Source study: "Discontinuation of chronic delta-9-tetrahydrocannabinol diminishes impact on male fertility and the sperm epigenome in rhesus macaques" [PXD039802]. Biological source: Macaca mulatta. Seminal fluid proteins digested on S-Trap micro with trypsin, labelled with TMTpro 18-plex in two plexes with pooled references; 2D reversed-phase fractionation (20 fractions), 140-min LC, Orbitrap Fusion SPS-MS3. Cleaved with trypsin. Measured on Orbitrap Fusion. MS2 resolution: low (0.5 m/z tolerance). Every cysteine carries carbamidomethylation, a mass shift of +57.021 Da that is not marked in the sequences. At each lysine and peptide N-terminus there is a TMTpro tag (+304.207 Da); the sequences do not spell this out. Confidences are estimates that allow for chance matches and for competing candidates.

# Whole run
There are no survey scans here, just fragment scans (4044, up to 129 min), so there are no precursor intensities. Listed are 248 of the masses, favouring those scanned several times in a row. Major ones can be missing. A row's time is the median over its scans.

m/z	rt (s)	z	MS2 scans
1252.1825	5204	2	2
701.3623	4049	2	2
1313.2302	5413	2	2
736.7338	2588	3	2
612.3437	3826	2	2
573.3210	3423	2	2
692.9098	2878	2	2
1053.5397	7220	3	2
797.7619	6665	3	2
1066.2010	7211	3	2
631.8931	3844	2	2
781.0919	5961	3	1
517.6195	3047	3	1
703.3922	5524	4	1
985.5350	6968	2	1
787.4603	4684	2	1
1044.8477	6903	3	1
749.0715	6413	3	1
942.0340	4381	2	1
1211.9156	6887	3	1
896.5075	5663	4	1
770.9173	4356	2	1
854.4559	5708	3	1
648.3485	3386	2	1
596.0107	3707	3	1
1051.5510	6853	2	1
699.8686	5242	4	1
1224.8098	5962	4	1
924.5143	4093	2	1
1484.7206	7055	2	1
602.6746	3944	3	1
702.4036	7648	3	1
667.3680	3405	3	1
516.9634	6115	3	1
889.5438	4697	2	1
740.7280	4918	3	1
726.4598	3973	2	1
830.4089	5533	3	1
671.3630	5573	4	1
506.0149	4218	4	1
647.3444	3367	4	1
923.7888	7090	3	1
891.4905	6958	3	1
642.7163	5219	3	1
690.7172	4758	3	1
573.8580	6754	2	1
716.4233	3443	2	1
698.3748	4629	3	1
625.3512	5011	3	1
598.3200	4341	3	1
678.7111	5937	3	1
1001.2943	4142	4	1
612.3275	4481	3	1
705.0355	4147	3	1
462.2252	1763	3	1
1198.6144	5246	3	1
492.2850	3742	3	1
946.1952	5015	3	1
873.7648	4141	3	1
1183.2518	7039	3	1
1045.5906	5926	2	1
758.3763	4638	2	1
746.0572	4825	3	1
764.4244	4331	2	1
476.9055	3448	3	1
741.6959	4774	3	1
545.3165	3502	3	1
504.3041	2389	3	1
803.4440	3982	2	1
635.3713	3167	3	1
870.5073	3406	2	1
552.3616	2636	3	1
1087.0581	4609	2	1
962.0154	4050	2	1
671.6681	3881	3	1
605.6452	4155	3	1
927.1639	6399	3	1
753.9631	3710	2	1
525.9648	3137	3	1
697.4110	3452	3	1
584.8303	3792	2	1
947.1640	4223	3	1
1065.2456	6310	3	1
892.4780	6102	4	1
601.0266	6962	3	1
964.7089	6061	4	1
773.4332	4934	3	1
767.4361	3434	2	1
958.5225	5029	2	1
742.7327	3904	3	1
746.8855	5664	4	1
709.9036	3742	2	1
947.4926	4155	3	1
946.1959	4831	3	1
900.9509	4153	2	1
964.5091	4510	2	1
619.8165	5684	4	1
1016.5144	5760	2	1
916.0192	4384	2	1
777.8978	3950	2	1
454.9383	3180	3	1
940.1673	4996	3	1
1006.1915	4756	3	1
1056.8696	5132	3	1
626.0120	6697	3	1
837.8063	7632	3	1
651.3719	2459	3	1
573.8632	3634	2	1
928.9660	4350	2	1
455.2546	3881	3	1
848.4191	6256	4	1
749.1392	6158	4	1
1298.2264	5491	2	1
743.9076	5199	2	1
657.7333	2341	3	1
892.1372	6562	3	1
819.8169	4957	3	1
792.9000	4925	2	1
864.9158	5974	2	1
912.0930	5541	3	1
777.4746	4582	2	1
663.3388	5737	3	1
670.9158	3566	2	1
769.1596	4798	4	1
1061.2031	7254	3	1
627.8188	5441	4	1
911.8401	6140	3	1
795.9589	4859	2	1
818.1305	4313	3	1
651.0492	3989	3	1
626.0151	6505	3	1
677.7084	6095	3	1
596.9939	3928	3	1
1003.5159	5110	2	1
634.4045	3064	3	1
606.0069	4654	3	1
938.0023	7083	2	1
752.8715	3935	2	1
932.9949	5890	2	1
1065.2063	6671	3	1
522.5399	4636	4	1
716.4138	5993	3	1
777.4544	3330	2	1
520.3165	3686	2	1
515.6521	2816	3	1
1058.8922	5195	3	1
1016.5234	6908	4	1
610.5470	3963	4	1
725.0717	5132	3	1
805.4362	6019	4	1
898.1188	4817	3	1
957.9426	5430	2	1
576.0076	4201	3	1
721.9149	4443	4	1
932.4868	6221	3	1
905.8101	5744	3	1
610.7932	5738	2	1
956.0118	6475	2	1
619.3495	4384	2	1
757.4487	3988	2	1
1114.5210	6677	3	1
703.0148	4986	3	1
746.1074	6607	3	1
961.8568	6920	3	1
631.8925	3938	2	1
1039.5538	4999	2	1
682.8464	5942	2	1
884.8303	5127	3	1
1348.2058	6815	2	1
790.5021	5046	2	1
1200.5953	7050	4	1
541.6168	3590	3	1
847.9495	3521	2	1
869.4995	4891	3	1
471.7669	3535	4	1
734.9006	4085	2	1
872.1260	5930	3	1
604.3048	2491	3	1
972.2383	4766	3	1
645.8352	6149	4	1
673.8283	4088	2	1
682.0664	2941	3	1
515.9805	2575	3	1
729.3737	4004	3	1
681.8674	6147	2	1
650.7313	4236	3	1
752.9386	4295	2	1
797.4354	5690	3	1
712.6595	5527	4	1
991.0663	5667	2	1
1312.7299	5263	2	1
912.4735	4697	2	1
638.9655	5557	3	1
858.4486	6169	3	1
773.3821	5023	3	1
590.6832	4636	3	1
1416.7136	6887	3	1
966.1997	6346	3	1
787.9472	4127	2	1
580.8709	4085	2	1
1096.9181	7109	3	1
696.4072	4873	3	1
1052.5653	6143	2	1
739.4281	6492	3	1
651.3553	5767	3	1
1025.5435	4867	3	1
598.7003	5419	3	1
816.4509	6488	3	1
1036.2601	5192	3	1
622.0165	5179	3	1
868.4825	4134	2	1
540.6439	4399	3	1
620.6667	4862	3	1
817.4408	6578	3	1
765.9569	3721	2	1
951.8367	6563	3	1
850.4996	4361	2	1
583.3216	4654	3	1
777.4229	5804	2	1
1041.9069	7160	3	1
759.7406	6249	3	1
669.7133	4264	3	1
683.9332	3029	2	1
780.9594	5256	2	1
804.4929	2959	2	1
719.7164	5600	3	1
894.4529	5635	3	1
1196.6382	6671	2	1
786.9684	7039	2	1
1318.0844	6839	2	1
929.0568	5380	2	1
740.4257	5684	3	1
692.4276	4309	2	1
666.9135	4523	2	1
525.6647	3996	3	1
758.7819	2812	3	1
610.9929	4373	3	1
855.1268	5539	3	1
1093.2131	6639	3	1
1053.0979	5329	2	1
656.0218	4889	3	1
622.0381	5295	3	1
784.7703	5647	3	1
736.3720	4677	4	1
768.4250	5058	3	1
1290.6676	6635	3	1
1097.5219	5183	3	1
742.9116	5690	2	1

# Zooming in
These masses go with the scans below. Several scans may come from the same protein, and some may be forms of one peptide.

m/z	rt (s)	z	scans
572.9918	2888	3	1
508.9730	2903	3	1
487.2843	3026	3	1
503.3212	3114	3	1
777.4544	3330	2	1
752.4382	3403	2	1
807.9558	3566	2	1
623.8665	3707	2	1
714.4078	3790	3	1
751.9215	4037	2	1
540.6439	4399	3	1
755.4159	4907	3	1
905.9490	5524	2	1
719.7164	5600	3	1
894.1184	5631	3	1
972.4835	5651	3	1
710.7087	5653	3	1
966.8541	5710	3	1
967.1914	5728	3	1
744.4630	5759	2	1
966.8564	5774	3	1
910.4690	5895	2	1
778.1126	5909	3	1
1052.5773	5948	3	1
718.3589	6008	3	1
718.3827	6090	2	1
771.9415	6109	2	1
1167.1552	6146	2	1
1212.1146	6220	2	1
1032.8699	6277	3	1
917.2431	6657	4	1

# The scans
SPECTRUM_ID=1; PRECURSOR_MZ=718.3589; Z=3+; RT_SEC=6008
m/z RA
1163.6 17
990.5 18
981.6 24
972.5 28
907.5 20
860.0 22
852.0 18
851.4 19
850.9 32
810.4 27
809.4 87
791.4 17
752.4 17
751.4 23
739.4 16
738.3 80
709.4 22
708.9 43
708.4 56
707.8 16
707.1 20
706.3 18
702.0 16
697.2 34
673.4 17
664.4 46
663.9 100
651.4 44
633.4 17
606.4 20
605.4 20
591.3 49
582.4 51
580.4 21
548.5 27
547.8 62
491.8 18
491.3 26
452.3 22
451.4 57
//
Likeliest peptide: LGMM(ox)IDLSYASDTLM(ox)R
Conf.: 0.75
Could also be: LGM(ox)MIDLSYASDTLM(ox)R [0.15]
From: Dipeptidase 3 (DPEP3, F7G4B9)
Peak assignments (best match): [(663.9, "b9-H2O++"), (809.4, "y7+"), (738.3, "y6+"), (708.4, "b10++"), (582.4, "b8-H2O++"), (591.3, "b8++"), (651.4, "y5+"), (850.9, "b13-H2O++"), (972.5, "y8+"), (810.4, "y7+ M+1"), (981.6, "b6+"), (606.4, "b3+"), (907.5, "b14-H2O++"), (791.4, "y7-H2O+"), (1163.6, "b8-H2O+"), (633.4, "y5-H2O+"), (739.4, "y6+ M+1")]

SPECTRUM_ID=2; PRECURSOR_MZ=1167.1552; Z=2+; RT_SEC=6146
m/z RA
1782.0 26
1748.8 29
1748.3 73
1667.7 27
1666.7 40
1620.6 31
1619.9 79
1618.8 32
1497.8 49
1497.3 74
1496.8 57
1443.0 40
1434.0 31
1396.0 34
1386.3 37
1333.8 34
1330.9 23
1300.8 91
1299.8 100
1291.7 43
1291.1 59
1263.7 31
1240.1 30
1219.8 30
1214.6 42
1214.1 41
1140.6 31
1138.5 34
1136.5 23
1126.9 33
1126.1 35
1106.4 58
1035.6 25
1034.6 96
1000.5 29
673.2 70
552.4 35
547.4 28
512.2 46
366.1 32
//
Likeliest peptide: EIPAWVALDPAAQN(deam)TK
Conf.: 0.40
Could also be: EIPAWVALDPAAQ(deam)NTK [0.20]; anything else [0.40]
From: Zinc-alpha-2-glycoprotein (AZGP1, F6YWS9), if the peptide is right
Peak assignments (best match): [(1299.8, "b9+"), (1034.6, "y7+"), (1300.8, "b9+ M+1"), (552.4, "y2+"), (1333.8, "y10+"), (1618.8, "y12+"), (1000.5, "b6+"), (547.4, "b2+"), (1782.0, "b14+"), (1035.6, "y7+ M+1")]

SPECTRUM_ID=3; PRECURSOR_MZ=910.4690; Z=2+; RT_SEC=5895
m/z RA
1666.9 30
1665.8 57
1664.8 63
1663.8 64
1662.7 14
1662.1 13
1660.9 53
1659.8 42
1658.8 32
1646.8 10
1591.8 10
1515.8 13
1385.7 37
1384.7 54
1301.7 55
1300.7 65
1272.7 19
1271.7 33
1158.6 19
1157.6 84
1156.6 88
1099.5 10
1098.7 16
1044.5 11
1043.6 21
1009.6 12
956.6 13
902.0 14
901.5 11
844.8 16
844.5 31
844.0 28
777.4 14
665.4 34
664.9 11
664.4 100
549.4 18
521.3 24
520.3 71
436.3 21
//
Likeliest peptide: MIDLSYASDTLMR
Conf.: 0.99
Could also be: n/a
From: Dipeptidase 3 (DPEP3, F7G4B9)
Peak assignments: [(664.4, "b3+"), (1156.6, "y10+"), (520.3, "y4+"), (1300.7, "b9+"), (1301.7, "b9+ M+1"), (1384.7, "y12+"), (1385.7, "y12+ M+1"), (1271.7, "y11+"), (1043.6, "y9+"), (436.3, "b1+"), (1272.7, "y11+ M+1"), (549.4, "b2+"), (1098.7, "b7+"), (777.4, "b4+"), (956.6, "y8+"), (1009.6, "b6-H2O+"), (901.5, "parent-H2O++"), (1044.5, "y9+ M+1"), (1099.5, "b7+ M+1")]

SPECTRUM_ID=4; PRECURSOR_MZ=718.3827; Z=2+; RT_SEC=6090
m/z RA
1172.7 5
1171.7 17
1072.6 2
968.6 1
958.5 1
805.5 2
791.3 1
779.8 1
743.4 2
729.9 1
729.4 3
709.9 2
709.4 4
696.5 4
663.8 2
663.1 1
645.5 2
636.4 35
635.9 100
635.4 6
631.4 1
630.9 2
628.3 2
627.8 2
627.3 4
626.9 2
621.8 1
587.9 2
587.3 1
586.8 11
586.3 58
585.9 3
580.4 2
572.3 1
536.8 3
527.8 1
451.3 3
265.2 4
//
Likeliest peptide: YQFNTNVVF
Conf.: 0.90
Could also be: n/a
From: Biotinidase (BTD, A0A1D5Q9Y5)
Peak assignments: [(1171.7, "b7+"), (1172.7, "b7+ M+1"), (265.2, "y2+"), (709.4, "parent-H2O++")]

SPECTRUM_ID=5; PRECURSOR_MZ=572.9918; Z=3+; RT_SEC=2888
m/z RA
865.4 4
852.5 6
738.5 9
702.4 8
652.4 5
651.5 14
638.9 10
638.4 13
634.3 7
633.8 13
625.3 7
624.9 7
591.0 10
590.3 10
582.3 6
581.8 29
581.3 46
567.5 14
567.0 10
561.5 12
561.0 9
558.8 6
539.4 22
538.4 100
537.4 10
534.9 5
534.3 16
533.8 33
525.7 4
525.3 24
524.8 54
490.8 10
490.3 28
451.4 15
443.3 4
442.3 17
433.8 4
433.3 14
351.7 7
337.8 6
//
Likeliest peptide: HPYYNSISK
Conf.: 0.99
Could also be: n/a
From: Phosphoglycerate mutase (PGAM2, G7MLE5)
Peak assignments: [(538.4, "y2+"), (524.8, "b6-H2O++"), (533.8, "b6++"), (490.3, "b5++"), (442.3, "b1+"), (451.4, "y1+"), (651.5, "y3+"), (433.3, "b4++ or y1-H2O+"), (638.4, "y8++"), (633.8, "b8++"), (567.0, "parent-H2O+++"), (738.5, "y4+"), (702.4, "b3+"), (624.9, "b8-H2O++"), (351.7, "b3++"), (852.5, "y5+"), (652.4, "y3+ M+1"), (865.4, "b4+"), (443.3, "b1+ M+1")]

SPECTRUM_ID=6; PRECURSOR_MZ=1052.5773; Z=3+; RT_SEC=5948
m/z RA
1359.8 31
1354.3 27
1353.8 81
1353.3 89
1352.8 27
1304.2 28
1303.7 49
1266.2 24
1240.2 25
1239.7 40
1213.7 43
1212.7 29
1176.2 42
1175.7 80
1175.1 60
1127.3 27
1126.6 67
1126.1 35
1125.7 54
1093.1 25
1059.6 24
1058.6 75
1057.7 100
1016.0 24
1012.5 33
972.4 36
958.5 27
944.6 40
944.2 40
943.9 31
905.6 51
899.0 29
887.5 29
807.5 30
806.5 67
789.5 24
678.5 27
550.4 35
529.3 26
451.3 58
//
Likeliest peptide: THTQDAVPLTLGQ(deam)EFSGYVQQVK
Conf.: 0.60
Could also be: THTQ(deam)DAVPLTLGQEFSGYVQQVK [0.10]; anything else [0.30]
From: Fumarate hydratase, mitochondrial (FH, F6VWV9), if the peptide is right
Peak assignments (best match): [(1057.7, "b7+"), (1353.3, "b22++"), (1175.7, "b19++"), (1058.6, "b7+ M+1"), (806.5, "y4+"), (451.3, "y1+"), (1125.7, "y7+"), (905.6, "y5+"), (1303.7, "b21++"), (1239.7, "b20++"), (972.4, "b15++"), (1126.1, "b18++"), (550.4, "y2+"), (1359.8, "y9+"), (807.5, "y4+ M+1"), (887.5, "b5+"), (899.0, "b14++"), (1212.7, "y8+"), (678.5, "y3+"), (958.5, "b6+"), (529.3, "b7++"), (789.5, "y4-NH3+"), (1016.0, "b16++")]

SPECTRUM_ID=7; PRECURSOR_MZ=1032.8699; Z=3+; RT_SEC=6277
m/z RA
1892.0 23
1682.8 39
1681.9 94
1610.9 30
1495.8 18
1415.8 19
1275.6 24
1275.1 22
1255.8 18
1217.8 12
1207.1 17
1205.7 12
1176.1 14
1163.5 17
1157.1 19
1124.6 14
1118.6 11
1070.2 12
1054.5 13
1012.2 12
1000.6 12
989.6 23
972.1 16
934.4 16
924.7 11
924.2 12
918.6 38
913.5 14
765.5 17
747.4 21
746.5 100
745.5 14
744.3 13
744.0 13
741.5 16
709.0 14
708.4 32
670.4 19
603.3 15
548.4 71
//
Likeliest peptide: FLSITTSYDYDAPISEAGDPTPK
Conf.: 0.99
Could also be: n/a
From: Beta-galactosidase-1-like protein (GLB1L, G7N8Z4)
Peak assignments: [(746.5, "y4+"), (1681.9, "b12+"), (548.4, "y2+"), (1682.8, "b12+ M+1"), (918.6, "y6+"), (708.4, "y11++"), (1610.9, "b11+"), (989.6, "y7+"), (1892.0, "b14+"), (1275.1, "b21++"), (747.4, "y4+ M+1"), (1415.8, "y11+"), (1495.8, "b10+"), (765.5, "b4+"), (603.3, "y9++"), (1176.1, "b19++"), (1054.5, "b16++ or b7+"), (744.0, "y12++"), (1217.8, "b8+"), (1205.7, "y9+"), (1118.6, "y8+")]

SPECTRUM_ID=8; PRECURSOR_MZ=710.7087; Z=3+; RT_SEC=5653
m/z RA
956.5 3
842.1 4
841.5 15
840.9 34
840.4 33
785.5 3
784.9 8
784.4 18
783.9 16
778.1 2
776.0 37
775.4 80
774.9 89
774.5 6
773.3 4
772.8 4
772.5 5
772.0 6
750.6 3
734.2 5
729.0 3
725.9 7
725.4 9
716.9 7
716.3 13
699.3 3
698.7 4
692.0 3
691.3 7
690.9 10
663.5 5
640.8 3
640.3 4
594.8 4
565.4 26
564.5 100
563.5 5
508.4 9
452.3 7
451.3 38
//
Likeliest peptide: M(ox)EFDICYTSVLK
Conf.: 0.99
Could also be: n/a
From: Phosphoglycerate mutase (PGAM2, G7MLE5)
Peak assignments: [(564.5, "y2+"), (775.4, "y10++"), (451.3, "y1+"), (565.4, "y2+ M+1"), (783.9, "b10++"), (690.9, "b8++"), (725.4, "b9-H2O++"), (663.5, "y3+"), (640.3, "b7++"), (956.5, "b5+"), (750.6, "y4+")]

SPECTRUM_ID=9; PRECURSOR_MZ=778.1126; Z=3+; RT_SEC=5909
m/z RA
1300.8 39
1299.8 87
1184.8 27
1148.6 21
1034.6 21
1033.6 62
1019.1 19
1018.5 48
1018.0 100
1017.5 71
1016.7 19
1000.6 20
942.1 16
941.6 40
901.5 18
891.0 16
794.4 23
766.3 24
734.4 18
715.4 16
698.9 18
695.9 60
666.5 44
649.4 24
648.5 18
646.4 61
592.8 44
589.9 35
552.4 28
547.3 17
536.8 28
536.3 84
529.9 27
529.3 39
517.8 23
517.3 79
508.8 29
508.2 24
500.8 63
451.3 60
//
Likeliest peptide: EIPAWVALDPAAQNTK
Conf.: 0.99
Could also be: n/a
From: Zinc-alpha-2-glycoprotein (AZGP1, F6YWS9)
Peak assignments: [(1299.8, "b9+"), (517.3, "y7++"), (1033.6, "y7+"), (451.3, "y1+"), (592.8, "b8++"), (666.5, "y3+"), (941.6, "b15++"), (1300.8, "b9+ M+1"), (552.4, "y2+"), (1184.8, "b8+"), (649.4, "y3-NH3+"), (794.4, "y4+"), (1148.6, "y8+"), (1034.6, "y7+ M+1"), (1000.6, "b6+"), (1016.7, "y7-NH3+"), (698.9, "b10++"), (734.4, "b11++"), (648.5, "y3-H2O+"), (901.5, "b5+"), (547.3, "b2+"), (891.0, "b14++"), (715.4, "b4+")]

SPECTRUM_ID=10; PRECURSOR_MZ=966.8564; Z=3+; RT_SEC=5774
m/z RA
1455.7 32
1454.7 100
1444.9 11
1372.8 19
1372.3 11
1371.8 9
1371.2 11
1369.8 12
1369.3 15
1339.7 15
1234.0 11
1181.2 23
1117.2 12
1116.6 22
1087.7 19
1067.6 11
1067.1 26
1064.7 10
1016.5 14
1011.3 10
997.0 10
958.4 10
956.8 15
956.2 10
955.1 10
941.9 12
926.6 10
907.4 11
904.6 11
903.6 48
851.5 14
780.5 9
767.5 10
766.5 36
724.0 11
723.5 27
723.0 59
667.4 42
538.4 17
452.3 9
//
Likeliest peptide: AQFSISNSAEDPFIAIHVESK
Conf.: 0.90
Could also be: n/a
From: Alpha-amylase (AMY2B, H9EX43)
Peak assignments: [(1454.7, "b11+"), (723.0, "y10++"), (903.6, "y5+"), (667.4, "y3+"), (766.5, "y4+"), (1455.7, "b11+ M+1"), (1067.1, "b17++"), (1181.2, "b19++"), (1116.6, "b18++"), (1087.7, "y7+"), (538.4, "y2+"), (1339.7, "b10+"), (851.5, "b5+"), (1016.5, "y6+"), (941.9, "b15++"), (904.6, "y5+ M+1"), (1444.9, "y10+"), (767.5, "y4+ M+1"), (780.5, "y11++"), (452.3, "y5++")]

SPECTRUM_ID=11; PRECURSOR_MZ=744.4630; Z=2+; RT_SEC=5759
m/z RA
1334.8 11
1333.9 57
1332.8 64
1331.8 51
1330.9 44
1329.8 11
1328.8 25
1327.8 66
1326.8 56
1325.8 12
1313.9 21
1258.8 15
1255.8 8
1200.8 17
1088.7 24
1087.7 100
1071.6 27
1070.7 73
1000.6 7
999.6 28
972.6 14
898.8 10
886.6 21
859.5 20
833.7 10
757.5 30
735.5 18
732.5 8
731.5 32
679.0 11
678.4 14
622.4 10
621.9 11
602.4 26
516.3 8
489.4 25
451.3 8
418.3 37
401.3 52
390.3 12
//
Likeliest peptide: LALEQIDLIR
Conf.: 0.99
Could also be: n/a
From: Dipeptidase 3 (DPEP3, F7G4B9)
Peak assignments: [(1087.7, "b7+"), (1070.7, "y9+"), (401.3, "y3+"), (418.3, "b1+"), (731.5, "b4+"), (757.5, "y6+"), (999.6, "y8+"), (1071.6, "y9+ M+1"), (602.4, "b3+"), (489.4, "b2+"), (1088.7, "b7+ M+1"), (1313.9, "b9+"), (886.6, "y7+"), (859.5, "b5+"), (735.5, "parent-H2O++"), (1200.8, "b8+"), (972.6, "b6+"), (390.3, "a1+"), (732.5, "b4+ M+1"), (516.3, "y4+"), (1000.6, "y8+ M+1")]

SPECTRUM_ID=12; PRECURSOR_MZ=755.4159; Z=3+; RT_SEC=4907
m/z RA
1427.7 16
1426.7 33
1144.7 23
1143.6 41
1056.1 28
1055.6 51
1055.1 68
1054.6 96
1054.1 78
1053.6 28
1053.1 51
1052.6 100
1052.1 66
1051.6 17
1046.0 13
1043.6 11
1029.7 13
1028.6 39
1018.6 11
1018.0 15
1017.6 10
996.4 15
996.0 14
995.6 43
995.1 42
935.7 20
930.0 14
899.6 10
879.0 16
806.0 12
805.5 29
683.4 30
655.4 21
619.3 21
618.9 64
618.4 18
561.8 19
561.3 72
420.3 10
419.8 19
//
Likeliest peptide: TKPADDEMLFIYGR
Conf.: 0.99
Could also be: n/a
From: Acyl-CoA-binding protein (DBI, A0A1D5QGH2)
Peak assignments: [(561.3, "b5++"), (618.9, "b6++"), (1143.6, "y9+"), (1028.6, "y8+"), (1426.7, "y12+"), (683.4, "b7++"), (805.5, "b9++"), (1144.7, "y9+ M+1"), (655.4, "y5+"), (935.7, "b3+ or b11++"), (419.8, "b2++"), (879.0, "b10++"), (1427.7, "y12+ M+1"), (930.0, "y13++"), (1046.0, "b13++"), (1029.7, "y8+ M+1"), (899.6, "y7+")]

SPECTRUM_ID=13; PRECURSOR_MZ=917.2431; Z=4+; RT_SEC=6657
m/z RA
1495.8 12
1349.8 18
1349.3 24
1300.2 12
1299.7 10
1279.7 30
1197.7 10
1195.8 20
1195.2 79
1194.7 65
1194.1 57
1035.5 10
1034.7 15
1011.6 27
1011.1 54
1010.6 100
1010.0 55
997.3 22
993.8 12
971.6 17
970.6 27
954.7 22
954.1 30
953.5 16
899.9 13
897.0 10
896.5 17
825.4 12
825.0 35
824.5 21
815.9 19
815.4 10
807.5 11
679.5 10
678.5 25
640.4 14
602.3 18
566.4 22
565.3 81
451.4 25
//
Likeliest peptide: HLEGM(ox)SDQAIM(ox)ELNLPTGIPIVYELNK
Conf.: 0.90
Could also be: n/a
From: Phosphoglycerate mutase (PGAM2, G7MLE5)
Peak assignments: [(565.3, "y2+"), (1194.1, "b19++"), (1010.0, "b15++"), (825.0, "y12++"), (1279.7, "y8+"), (970.6, "y5+"), (451.4, "y1+"), (678.5, "y3+"), (566.4, "y2+ M+1"), (896.5, "b13++"), (971.6, "y5+ M+1"), (953.5, "b14++ or y5-NH3+"), (640.4, "y8++"), (807.5, "y4+"), (679.5, "y3+ M+1")]

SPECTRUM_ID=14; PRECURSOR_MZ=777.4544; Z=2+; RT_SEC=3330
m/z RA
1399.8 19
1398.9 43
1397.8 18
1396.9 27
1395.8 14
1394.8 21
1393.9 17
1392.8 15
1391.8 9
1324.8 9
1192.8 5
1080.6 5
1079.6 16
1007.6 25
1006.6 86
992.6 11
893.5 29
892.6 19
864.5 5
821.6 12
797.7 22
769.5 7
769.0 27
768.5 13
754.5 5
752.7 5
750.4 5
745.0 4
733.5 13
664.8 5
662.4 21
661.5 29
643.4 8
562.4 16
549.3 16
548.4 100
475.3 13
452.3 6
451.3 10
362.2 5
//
Likeliest peptide: GLSVCANPK
Conf.: 0.99
Could also be: n/a
From: C-C motif chemokine (CCL20, A0A5F8A951)
Peak assignments: [(548.4, "y2+"), (1006.6, "b7+"), (661.5, "b4+"), (893.5, "y5+"), (1007.6, "b7+ M+1"), (662.4, "y3+"), (892.6, "b6+"), (1079.6, "y7+"), (562.4, "b3+"), (549.3, "y2+ M+1"), (733.5, "y4+"), (768.5, "parent-H2O++"), (475.3, "b2+"), (821.6, "b5+"), (992.6, "y6+"), (451.3, "y1+"), (643.4, "b4-H2O+"), (1192.8, "y8+"), (1080.6, "y7+ M+1"), (362.2, "b1+"), (864.5, "a6+")]

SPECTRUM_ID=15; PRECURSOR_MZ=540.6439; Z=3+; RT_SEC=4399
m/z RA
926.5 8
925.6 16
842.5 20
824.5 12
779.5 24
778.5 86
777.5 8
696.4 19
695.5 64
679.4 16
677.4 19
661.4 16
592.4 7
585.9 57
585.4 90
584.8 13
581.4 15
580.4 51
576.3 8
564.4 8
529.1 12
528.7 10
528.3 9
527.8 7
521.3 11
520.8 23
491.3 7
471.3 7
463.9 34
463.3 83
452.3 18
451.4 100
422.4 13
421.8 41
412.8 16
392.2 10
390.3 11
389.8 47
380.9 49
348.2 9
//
Likeliest peptide: SVTSVFDEK
Conf.: 0.99
Could also be: n/a
From: Epididymal sperm-binding protein 1 (ELSPBP1, D1YSI4)
Peak assignments: [(451.4, "y1+"), (585.4, "b8++"), (778.5, "b5+"), (463.3, "b6++ or a2+"), (695.5, "y3+"), (580.4, "y2+"), (380.9, "b5-H2O++"), (389.8, "b5++"), (421.8, "y4++"), (779.5, "b5+ M+1"), (520.8, "b7++"), (842.5, "y4+"), (677.4, "y3-H2O+"), (696.4, "y3+ M+1"), (452.3, "y1+ M+1"), (925.6, "b6+"), (661.4, "b4-H2O+"), (679.4, "b4+"), (412.8, "y4-H2O++"), (581.4, "y2+ M+1"), (824.5, "y4-H2O+"), (392.2, "b1+"), (348.2, "y3++"), (926.5, "b6+ M+1"), (564.4, "a3+"), (576.3, "b8-H2O++"), (592.4, "b3+"), (491.3, "b2+"), (471.3, "y5++")]

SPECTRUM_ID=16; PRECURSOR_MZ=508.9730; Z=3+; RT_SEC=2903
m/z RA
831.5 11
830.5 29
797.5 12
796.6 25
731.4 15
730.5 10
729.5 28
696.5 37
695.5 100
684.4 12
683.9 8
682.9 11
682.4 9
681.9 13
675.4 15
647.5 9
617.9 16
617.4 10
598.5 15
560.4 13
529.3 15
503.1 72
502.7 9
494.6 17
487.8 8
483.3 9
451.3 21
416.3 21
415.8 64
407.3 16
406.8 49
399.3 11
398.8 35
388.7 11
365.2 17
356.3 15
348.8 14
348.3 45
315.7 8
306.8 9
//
Likeliest peptide: SHTVTPFK
Conf.: 0.99
Could also be: n/a
From: Amyloid beta precursor like protein 2 (APLP2, F7FJ69)
Peak assignments: [(695.5, "y3+"), (503.1, "parent-H2O+++"), (415.8, "b5++"), (406.8, "b5-H2O++"), (348.3, "y3++"), (696.5, "y3+ M+1"), (398.8, "y4++"), (830.5, "b5+"), (729.5, "b4+"), (796.6, "y4+"), (451.3, "y1+"), (365.2, "b4++"), (529.3, "b2+"), (356.3, "b4-H2O++"), (598.5, "y2+"), (797.5, "y4+ M+1"), (831.5, "b5+ M+1"), (730.5, "b4+ M+1"), (315.7, "b3++")]

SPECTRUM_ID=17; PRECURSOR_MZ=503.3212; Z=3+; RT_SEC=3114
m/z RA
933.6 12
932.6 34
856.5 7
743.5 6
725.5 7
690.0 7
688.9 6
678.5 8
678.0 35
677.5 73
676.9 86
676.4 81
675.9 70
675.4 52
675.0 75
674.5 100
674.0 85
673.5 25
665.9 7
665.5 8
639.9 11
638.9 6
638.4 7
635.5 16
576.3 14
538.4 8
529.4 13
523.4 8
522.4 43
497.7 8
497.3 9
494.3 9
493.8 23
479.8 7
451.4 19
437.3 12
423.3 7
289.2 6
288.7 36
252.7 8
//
Likeliest peptide: RDPSLLAK
Conf.: 0.99
Could also be: n/a
From: Complement decay-accelerating factor (CD55, A0A1D5QPW5)
Peak assignments: [(522.4, "y2+"), (288.7, "b2++"), (932.6, "y6+"), (673.5, "b3+"), (493.8, "b6++"), (451.4, "y1+"), (635.5, "y3+"), (576.3, "b2+"), (529.4, "b7++"), (933.6, "y6+ M+1"), (437.3, "b5++"), (497.3, "parent-H2O+++"), (523.4, "y2+ M+1"), (856.5, "b5-NH3+"), (743.5, "b4-NH3+")]

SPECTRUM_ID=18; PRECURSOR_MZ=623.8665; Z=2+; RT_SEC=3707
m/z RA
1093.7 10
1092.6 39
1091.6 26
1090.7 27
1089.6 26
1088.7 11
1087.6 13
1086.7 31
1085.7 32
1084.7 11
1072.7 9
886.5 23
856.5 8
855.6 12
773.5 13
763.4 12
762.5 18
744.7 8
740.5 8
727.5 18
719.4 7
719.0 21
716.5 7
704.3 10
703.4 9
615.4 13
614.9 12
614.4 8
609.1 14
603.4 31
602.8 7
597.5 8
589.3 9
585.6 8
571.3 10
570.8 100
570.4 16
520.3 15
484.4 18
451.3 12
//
Likeliest peptide: SQPVGLWR
Conf.: 0.90
Could also be: n/a
From: Zinc-alpha-2-glycoprotein (AZGP1, F6YWS9)
Peak assignments: [(886.5, "b6+"), (727.5, "y6+"), (520.3, "b2+"), (773.5, "b5+"), (855.6, "y7+"), (614.9, "parent-H2O++"), (589.3, "a3+"), (1072.7, "b7+"), (856.5, "y7+ M+1"), (716.5, "b4+")]

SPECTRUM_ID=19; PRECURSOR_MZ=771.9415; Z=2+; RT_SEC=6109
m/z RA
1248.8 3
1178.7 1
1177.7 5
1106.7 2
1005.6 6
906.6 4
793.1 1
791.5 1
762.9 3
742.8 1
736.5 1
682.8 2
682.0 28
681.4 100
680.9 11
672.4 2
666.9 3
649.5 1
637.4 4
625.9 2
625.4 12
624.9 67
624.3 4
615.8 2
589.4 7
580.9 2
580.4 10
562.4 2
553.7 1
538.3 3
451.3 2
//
Likeliest peptide: SGLSSGLVTAALY
Conf.: 0.90
Could also be: n/a
From: Biotinidase (BTD, A0A1D5Q9Y5)
Peak assignments: [(1005.6, "b8+"), (1177.7, "b10+"), (637.4, "y6+"), (906.6, "b7+"), (1248.8, "b11+"), (538.3, "y5+"), (762.9, "parent-H2O++"), (562.4, "b3+"), (1106.7, "b9+"), (736.5, "b5+"), (1178.7, "b10+ M+1")]

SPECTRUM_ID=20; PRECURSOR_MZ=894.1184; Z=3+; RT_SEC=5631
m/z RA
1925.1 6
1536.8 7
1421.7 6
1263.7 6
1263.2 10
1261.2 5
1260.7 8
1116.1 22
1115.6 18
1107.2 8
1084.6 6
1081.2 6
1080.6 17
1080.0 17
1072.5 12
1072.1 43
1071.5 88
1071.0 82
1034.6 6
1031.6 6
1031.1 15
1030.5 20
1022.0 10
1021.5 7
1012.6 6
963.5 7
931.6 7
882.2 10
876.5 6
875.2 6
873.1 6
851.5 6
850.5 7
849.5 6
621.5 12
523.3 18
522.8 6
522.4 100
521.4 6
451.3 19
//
Likeliest peptide: GIGMWNANCLDYSGDTVAK
Conf.: 0.90
Could also be: n/a
From: Di-N-acetylchitobiase (EGK_21572, G8F195)
Peak assignments: [(522.4, "y2+"), (1071.0, "b17-H2O++"), (1030.5, "b16++"), (451.3, "y1+"), (1115.6, "b18++"), (1080.0, "b17++"), (621.5, "y3+"), (963.5, "b6+"), (1536.8, "b11+"), (1021.5, "b16-H2O++"), (1034.6, "b7+"), (849.5, "b5+"), (1421.7, "b10+"), (876.5, "y6-H2O+")]

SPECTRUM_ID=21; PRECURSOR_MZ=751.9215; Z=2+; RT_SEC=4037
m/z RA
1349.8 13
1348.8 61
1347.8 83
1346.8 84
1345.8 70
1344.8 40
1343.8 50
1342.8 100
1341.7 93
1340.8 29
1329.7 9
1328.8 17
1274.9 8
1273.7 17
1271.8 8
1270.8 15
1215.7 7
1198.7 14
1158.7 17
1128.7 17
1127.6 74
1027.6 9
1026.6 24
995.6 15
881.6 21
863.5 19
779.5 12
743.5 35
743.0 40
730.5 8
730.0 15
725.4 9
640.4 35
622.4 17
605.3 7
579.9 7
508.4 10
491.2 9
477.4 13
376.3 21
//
Likeliest peptide: ATYIQNYGLR
Conf.: 0.99
Could also be: n/a
From: Di-N-acetylchitobiase (EGK_21572, G8F195)
Peak assignments: [(1127.6, "y9+"), (743.0, "parent-H2O++"), (640.4, "b3+"), (1026.6, "y8+"), (881.6, "b5+"), (376.3, "b1+"), (863.5, "y7+"), (1158.7, "b7+"), (1128.7, "y9+ M+1"), (1328.8, "b9+"), (622.4, "y5+ or b3-H2O+"), (995.6, "b6+"), (1198.7, "b8-NH3+"), (477.4, "b2+"), (508.4, "y4+"), (1027.6, "y8+ M+1"), (725.4, "a4+"), (491.2, "y4-NH3+"), (1329.7, "b9+ M+1"), (579.9, "b7++"), (1215.7, "b8+"), (605.3, "y5-NH3+")]

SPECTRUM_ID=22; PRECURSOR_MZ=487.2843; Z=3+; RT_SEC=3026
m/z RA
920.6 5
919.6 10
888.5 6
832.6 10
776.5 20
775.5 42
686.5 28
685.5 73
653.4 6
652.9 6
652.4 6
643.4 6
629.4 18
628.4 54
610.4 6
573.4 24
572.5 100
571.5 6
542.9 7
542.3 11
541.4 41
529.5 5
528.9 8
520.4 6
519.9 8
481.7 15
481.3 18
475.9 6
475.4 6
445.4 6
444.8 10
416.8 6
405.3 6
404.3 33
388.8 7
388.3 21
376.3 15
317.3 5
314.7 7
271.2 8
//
Likeliest peptide: APVIFSHSAAR
Conf.: 0.99
Could also be: n/a
From: Dipeptidase 3 (DPEP3, F7G4B9)
Peak assignments: [(572.5, "b3+ or b8++"), (685.5, "b4+"), (628.4, "y6+"), (775.5, "y7+"), (541.4, "y5+"), (404.3, "y4+"), (686.5, "b4+ M+1"), (388.3, "y7++"), (776.5, "y7+ M+1"), (481.3, "parent-H2O+++"), (629.4, "y6+ M+1"), (376.3, "b1+"), (542.3, "y5+ M+1"), (832.6, "b5+"), (919.6, "b6+"), (444.8, "y8++"), (271.2, "y5++"), (519.9, "b7-H2O++"), (528.9, "b7++"), (314.7, "y6++"), (542.9, "y10++"), (643.4, "b10++"), (610.4, "y6-H2O+"), (405.3, "y4+ M+1"), (416.8, "b5++"), (445.4, "a2+"), (888.5, "y8+"), (920.6, "b6+ M+1"), (317.3, "y3+")]

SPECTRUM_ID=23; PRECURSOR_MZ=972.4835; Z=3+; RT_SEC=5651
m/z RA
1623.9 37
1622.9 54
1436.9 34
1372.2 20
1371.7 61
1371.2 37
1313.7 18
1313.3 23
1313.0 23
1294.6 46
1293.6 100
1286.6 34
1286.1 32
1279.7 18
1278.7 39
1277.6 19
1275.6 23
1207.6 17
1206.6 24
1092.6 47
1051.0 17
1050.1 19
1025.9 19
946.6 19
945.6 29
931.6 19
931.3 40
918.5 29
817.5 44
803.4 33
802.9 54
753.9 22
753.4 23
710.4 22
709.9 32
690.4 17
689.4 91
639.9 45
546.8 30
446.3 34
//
Likeliest peptide: DGLVGAQFWSASVSCQTQDQTAVR
Conf.: 0.90
Could also be: n/a
From: Dipeptidase 3 (DPEP3, F7G4B9)
Peak assignments: [(1293.6, "y11+"), (689.4, "y6+"), (802.9, "b13-H2O++"), (1622.9, "b13+"), (1092.6, "b8+"), (1294.6, "y11+ M+1"), (639.9, "b9++"), (817.5, "y7+ or b6+"), (1278.7, "b9+"), (1371.2, "b23++"), (1623.9, "b13+ M+1"), (446.3, "y4+"), (1436.9, "b11+"), (1286.1, "b21++"), (945.6, "b7+"), (918.5, "y8+"), (1206.6, "y10+"), (753.4, "b12-H2O++"), (1275.6, "y11-H2O+"), (1313.0, "b22-H2O++"), (1050.1, "y18++ or b17++"), (946.6, "b7+ M+1"), (1279.7, "b9+ M+1"), (690.4, "y6+ M+1"), (1207.6, "y10+ M+1")]

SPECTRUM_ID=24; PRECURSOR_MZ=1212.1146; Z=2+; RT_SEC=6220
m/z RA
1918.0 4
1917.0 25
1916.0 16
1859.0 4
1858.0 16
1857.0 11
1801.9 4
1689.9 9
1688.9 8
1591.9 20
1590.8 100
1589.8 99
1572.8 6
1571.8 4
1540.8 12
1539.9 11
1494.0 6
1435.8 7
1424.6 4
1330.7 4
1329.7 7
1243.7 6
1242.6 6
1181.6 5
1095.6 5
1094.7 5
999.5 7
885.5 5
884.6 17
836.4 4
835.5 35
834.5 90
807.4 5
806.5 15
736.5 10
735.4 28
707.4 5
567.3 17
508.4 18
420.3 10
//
Likeliest peptide: DFPAVPYSGWDFNDGK
Conf.: 0.99
Could also be: n/a
From: Alpha-amylase (AMY2B, H9EX43)
Peak assignments: [(1590.8, "y11+ M+1"), (1589.8, "y11+"), (834.5, "b5+"), (835.5, "b5+ M+1"), (735.4, "b4+"), (508.4, "y2+"), (884.6, "y5+"), (567.3, "b2+"), (1916.0, "b14+"), (806.5, "a5+"), (1540.8, "b11+ M+1"), (1857.0, "y14+"), (1539.9, "b11+"), (420.3, "b1+"), (736.5, "b4+ M+1"), (1689.9, "y12+ M+1"), (1688.9, "y12+"), (1329.7, "y9+"), (999.5, "y6+"), (1572.8, "y11-NH3+"), (1242.6, "y8+"), (1181.6, "b8+"), (885.5, "y5+ M+1"), (1094.7, "b7+"), (707.4, "a4+"), (1571.8, "y11-H2O+"), (1330.7, "y9+ M+1"), (1424.6, "b10+")]

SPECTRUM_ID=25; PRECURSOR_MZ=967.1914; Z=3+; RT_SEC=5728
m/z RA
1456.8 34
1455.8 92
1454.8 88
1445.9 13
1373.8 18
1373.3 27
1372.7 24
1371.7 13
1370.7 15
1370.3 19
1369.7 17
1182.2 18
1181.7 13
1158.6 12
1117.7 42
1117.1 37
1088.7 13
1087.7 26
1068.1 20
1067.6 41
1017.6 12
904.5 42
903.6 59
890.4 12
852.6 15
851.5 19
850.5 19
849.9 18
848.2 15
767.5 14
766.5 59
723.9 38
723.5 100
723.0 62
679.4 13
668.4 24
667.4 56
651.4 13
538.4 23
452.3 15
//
Likeliest peptide: no peptide assigned

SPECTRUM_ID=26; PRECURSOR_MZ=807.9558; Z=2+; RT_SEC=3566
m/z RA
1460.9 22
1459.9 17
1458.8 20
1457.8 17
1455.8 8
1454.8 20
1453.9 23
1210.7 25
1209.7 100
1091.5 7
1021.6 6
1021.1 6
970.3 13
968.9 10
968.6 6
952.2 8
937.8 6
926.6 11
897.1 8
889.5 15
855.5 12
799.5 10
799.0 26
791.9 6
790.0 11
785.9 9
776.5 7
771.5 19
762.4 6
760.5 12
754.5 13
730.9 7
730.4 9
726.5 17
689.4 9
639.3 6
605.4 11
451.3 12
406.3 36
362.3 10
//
Likeliest peptide: TPWAESSTK
Conf.: 0.99
Could also be: n/a
From: Dipeptidase 3 (DPEP3, F7G4B9)
Peak assignments: [(1209.7, "y8+"), (406.3, "b1+"), (799.0, "parent-H2O++"), (1210.7, "y8+ M+1"), (726.5, "y4+"), (889.5, "b5+"), (451.3, "y1+"), (760.5, "b4+"), (855.5, "y5+"), (605.4, "y8++"), (926.6, "y6+"), (689.4, "b3+"), (639.3, "y3+")]

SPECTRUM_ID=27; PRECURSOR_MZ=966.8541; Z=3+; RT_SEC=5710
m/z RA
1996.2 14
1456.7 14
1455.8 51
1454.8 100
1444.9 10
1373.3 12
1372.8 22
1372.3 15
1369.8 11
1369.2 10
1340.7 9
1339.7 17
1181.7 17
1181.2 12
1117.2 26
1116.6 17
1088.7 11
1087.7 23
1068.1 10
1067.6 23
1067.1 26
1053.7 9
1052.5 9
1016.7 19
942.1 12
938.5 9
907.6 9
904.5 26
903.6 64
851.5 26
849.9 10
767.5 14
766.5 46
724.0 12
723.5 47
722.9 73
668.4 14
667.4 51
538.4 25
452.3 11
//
The same precursor as scan 10. Shared peaks include that scan's y3+, y4+, y5+, y5++, y6+, y7+, y10+ and y10++.
Likeliest peptide: AQFSISNSAEDPFIAIHVESK
Conf.: 0.99
Could also be: n/a
From: Alpha-amylase (AMY2B, H9EX43)
Peak assignments: [(1454.8, "b11+"), (722.9, "y10++"), (903.6, "y5+"), (1455.8, "b11+ M+1"), (667.4, "y3+"), (766.5, "y4+"), (851.5, "b5+"), (1067.1, "b17++"), (904.5, "y5+ M+1"), (538.4, "y2+"), (1087.7, "y7+"), (1016.7, "y6+"), (1116.6, "b18++"), (1339.7, "b10+"), (767.5, "y4+ M+1"), (1996.2, "b16+"), (668.4, "y3+ M+1"), (942.1, "b15++"), (1181.2, "b19++"), (452.3, "y5++"), (1088.7, "y7+ M+1"), (1444.9, "y10+"), (849.9, "b13++"), (1052.5, "b7+"), (938.5, "b6+"), (1340.7, "b10+ M+1")]

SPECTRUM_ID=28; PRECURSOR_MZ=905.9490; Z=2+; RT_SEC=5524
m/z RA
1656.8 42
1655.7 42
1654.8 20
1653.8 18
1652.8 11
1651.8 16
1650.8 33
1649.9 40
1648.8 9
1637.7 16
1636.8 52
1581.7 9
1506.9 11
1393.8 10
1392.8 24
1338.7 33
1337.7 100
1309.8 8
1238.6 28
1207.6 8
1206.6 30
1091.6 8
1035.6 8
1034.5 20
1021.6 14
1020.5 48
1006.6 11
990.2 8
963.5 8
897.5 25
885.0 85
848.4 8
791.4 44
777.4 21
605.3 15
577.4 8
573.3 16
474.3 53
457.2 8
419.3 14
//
Likeliest peptide: NWGEGWGFVPSDR
Conf.: 0.99
Could also be: n/a
From: Alpha-amylase (AMY2B, H9EX43)
Peak assignments: [(1337.7, "b9+"), (474.3, "y4+"), (1636.8, "b12+"), (1020.5, "y9+"), (791.4, "b4+"), (1338.7, "b9+ M+1"), (1206.6, "y11+"), (1238.6, "b8+"), (1392.8, "y12+"), (777.4, "y7+"), (1034.5, "b6+"), (573.3, "y5+"), (1637.7, "b12+ M+1"), (605.3, "b2+"), (419.3, "b1+"), (1021.6, "y9+ M+1"), (1393.8, "y12+ M+1"), (848.4, "b5+"), (963.5, "y8+"), (1207.6, "y11+ M+1"), (1091.6, "b7+"), (457.2, "y4-NH3+"), (1035.6, "b6+ M+1"), (577.4, "a2+")]

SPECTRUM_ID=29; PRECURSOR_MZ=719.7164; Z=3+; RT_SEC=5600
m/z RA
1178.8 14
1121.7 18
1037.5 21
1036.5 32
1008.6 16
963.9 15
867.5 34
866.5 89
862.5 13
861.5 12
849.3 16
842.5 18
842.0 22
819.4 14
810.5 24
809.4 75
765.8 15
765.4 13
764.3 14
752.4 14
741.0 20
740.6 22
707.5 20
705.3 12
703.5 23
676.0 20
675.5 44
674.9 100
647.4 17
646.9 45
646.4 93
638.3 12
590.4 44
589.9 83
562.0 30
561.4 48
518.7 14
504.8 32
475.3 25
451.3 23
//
Likeliest peptide: AVIGSEFIGIGGNYDGAGR
Conf.: 0.99
Could also be: n/a
From: Dipeptidase 3 (DPEP3, F7G4B9)
Peak assignments: [(674.9, "b11++"), (646.4, "b10++"), (866.5, "y9+"), (589.9, "b9++"), (809.4, "y8+"), (867.5, "y9+ M+1"), (1036.5, "y11+"), (475.3, "y5+"), (810.5, "y8+ M+1"), (703.5, "b12++"), (842.0, "y17++ or b14++"), (1037.5, "y11+ M+1"), (1121.7, "b8+"), (1008.6, "b7+"), (963.9, "b17++"), (518.7, "y11++"), (752.4, "y7+"), (1178.8, "b9+"), (638.3, "y6+"), (861.5, "b6+")]

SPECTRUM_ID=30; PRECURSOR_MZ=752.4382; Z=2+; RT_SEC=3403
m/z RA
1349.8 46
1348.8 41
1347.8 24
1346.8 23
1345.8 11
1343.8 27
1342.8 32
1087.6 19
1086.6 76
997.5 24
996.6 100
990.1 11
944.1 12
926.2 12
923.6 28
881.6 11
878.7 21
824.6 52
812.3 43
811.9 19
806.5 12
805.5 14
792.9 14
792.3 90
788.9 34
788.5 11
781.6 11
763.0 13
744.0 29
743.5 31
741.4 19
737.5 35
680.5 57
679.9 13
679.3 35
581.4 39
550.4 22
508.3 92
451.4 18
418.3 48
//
Likeliest peptide: IYVSNDGK
Conf.: 0.99
Could also be: n/a
From: Alpha-amylase (AMY2B, H9EX43)
Peak assignments: [(996.6, "b6+"), (508.3, "y2+"), (1086.6, "y7+"), (680.5, "b3+"), (824.6, "y5+"), (418.3, "b1+"), (581.4, "b2+"), (737.5, "y4+"), (743.5, "parent-H2O++"), (923.6, "y6+"), (997.5, "b6+ M+1"), (1087.6, "y7+ M+1"), (451.4, "y1+"), (881.6, "b5+")]

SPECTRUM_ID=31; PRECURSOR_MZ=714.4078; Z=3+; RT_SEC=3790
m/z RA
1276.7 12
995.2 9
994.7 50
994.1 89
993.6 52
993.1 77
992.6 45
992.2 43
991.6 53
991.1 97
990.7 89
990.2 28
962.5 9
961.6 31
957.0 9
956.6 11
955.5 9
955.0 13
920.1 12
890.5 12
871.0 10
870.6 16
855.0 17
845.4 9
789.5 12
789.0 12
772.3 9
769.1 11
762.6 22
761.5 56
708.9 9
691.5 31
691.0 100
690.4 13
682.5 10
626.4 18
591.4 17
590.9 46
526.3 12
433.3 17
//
Likeliest peptide: QKWEAEPVYVQR
Conf.: 0.99
Could also be: n/a
From: Zinc-alpha-2-glycoprotein (AZGP1, F6YWS9)
Peak assignments: [(691.0, "b6++"), (761.5, "y6+"), (590.9, "b4++"), (961.6, "y8+"), (762.6, "y6+ M+1"), (626.4, "b5++"), (855.0, "y11++"), (433.3, "b1+"), (870.6, "b9++"), (789.0, "b8++"), (890.5, "y7+"), (920.1, "b10++"), (1276.7, "y10+"), (526.3, "b3++"), (962.5, "y8+ M+1")]

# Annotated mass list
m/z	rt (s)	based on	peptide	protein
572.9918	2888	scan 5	HPYYNSISK	PGAM2
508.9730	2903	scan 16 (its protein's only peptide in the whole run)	SHTVTPFK	APLP2 (rests on one peptide)
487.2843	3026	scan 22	APVIFSHSAAR	DPEP3
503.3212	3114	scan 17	RDPSLLAK	CD55
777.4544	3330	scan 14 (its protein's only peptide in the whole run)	GLSVCANPK	CCL20 (rests on one peptide)
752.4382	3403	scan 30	IYVSNDGK	AMY2B
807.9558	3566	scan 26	TPWAESSTK	DPEP3
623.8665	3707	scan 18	SQPVGLWR	AZGP1
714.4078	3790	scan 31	QKWEAEPVYVQR	AZGP1
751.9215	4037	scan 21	ATYIQNYGLR	Di-N-acetylchitobiase (G8F195)
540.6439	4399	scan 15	SVTSVFDEK	ELSPBP1
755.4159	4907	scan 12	TKPADDEMLFIYGR	DBI
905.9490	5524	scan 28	NWGEGWGFVPSDR	AMY2B
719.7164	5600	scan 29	AVIGSEFIGIGGNYDGAGR	DPEP3
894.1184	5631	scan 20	GIGMWNANCLDYSGDTVAK	Di-N-acetylchitobiase (G8F195)
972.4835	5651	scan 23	DGLVGAQFWSASVSCQTQDQTAVR	DPEP3
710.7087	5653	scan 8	M(ox)EFDICYTSVLK	PGAM2
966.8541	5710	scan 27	AQFSISNSAEDPFIAIHVESK	AMY2B
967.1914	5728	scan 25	no label	-
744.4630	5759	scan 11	LALEQIDLIR	DPEP3
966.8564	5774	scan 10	AQFSISNSAEDPFIAIHVESK	AMY2B
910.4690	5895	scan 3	MIDLSYASDTLMR	DPEP3
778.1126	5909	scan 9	EIPAWVALDPAAQNTK	AZGP1
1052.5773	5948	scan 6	THTQDAVPLTLGQ(deam)EFSGYVQQVK (uncertain)	Fumarate hydratase, mitochondrial (F6VWV9), if the peptide is right
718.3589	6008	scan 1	LGMM(ox)IDLSYASDTLM(ox)R (site uncertain)	DPEP3
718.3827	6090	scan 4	YQFNTNVVF	BTD
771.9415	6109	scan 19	SGLSSGLVTAALY	BTD
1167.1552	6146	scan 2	EIPAWVALDPAAQN(deam)TK (only a guess)	AZGP1, if the peptide is right
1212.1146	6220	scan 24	DFPAVPYSGWDFNDGK	AMY2B
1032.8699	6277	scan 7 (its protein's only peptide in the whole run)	FLSITTSYDYDAPISEAGDPTPK	GLB1L (rests on one peptide)
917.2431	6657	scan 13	HLEGM(ox)SDQAIM(ox)ELNLPTGIPIVYELNK	PGAM2

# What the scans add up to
- Scans 1, 3, 11, 22, 23, 26 and 29: 7 peptides of Dipeptidase 3 (DPEP3, F7G4B9). These scans cover residues 157-190, 252-260, 286-301, 309-319 and 372-390 of its 513 residues.
- Scans 4 and 19: 2 peptides of Biotinidase (BTD, A0A1D5Q9Y5). These scans cover residues 222-230 and 554-566 of its 573 residues.
- Scans 5, 8 and 13: 3 peptides of Phosphoglycerate mutase (PGAM2, G7MLE5). These scans cover residues 50-61, 130-138 and 196-222 of its 253 residues.
- Scans 9, 18 and 31: 3 peptides of Zinc-alpha-2-glycoprotein (AZGP1, F6YWS9). These scans cover residues 68-75 and 150-177 of its 322 residues. Scan 2 may belong here too.
- Scans 10, 24, 27, 28 and 30: 4 peptides of Alpha-amylase (AMY2B, H9EX43). These scans cover residues 140-155, 294-306 and 482-510 of its 511 residues.
- Scans 20 and 21: 2 peptides of Di-N-acetylchitobiase (EGK_21572, G8F195). These scans cover residues 337-365 of its 382 residues.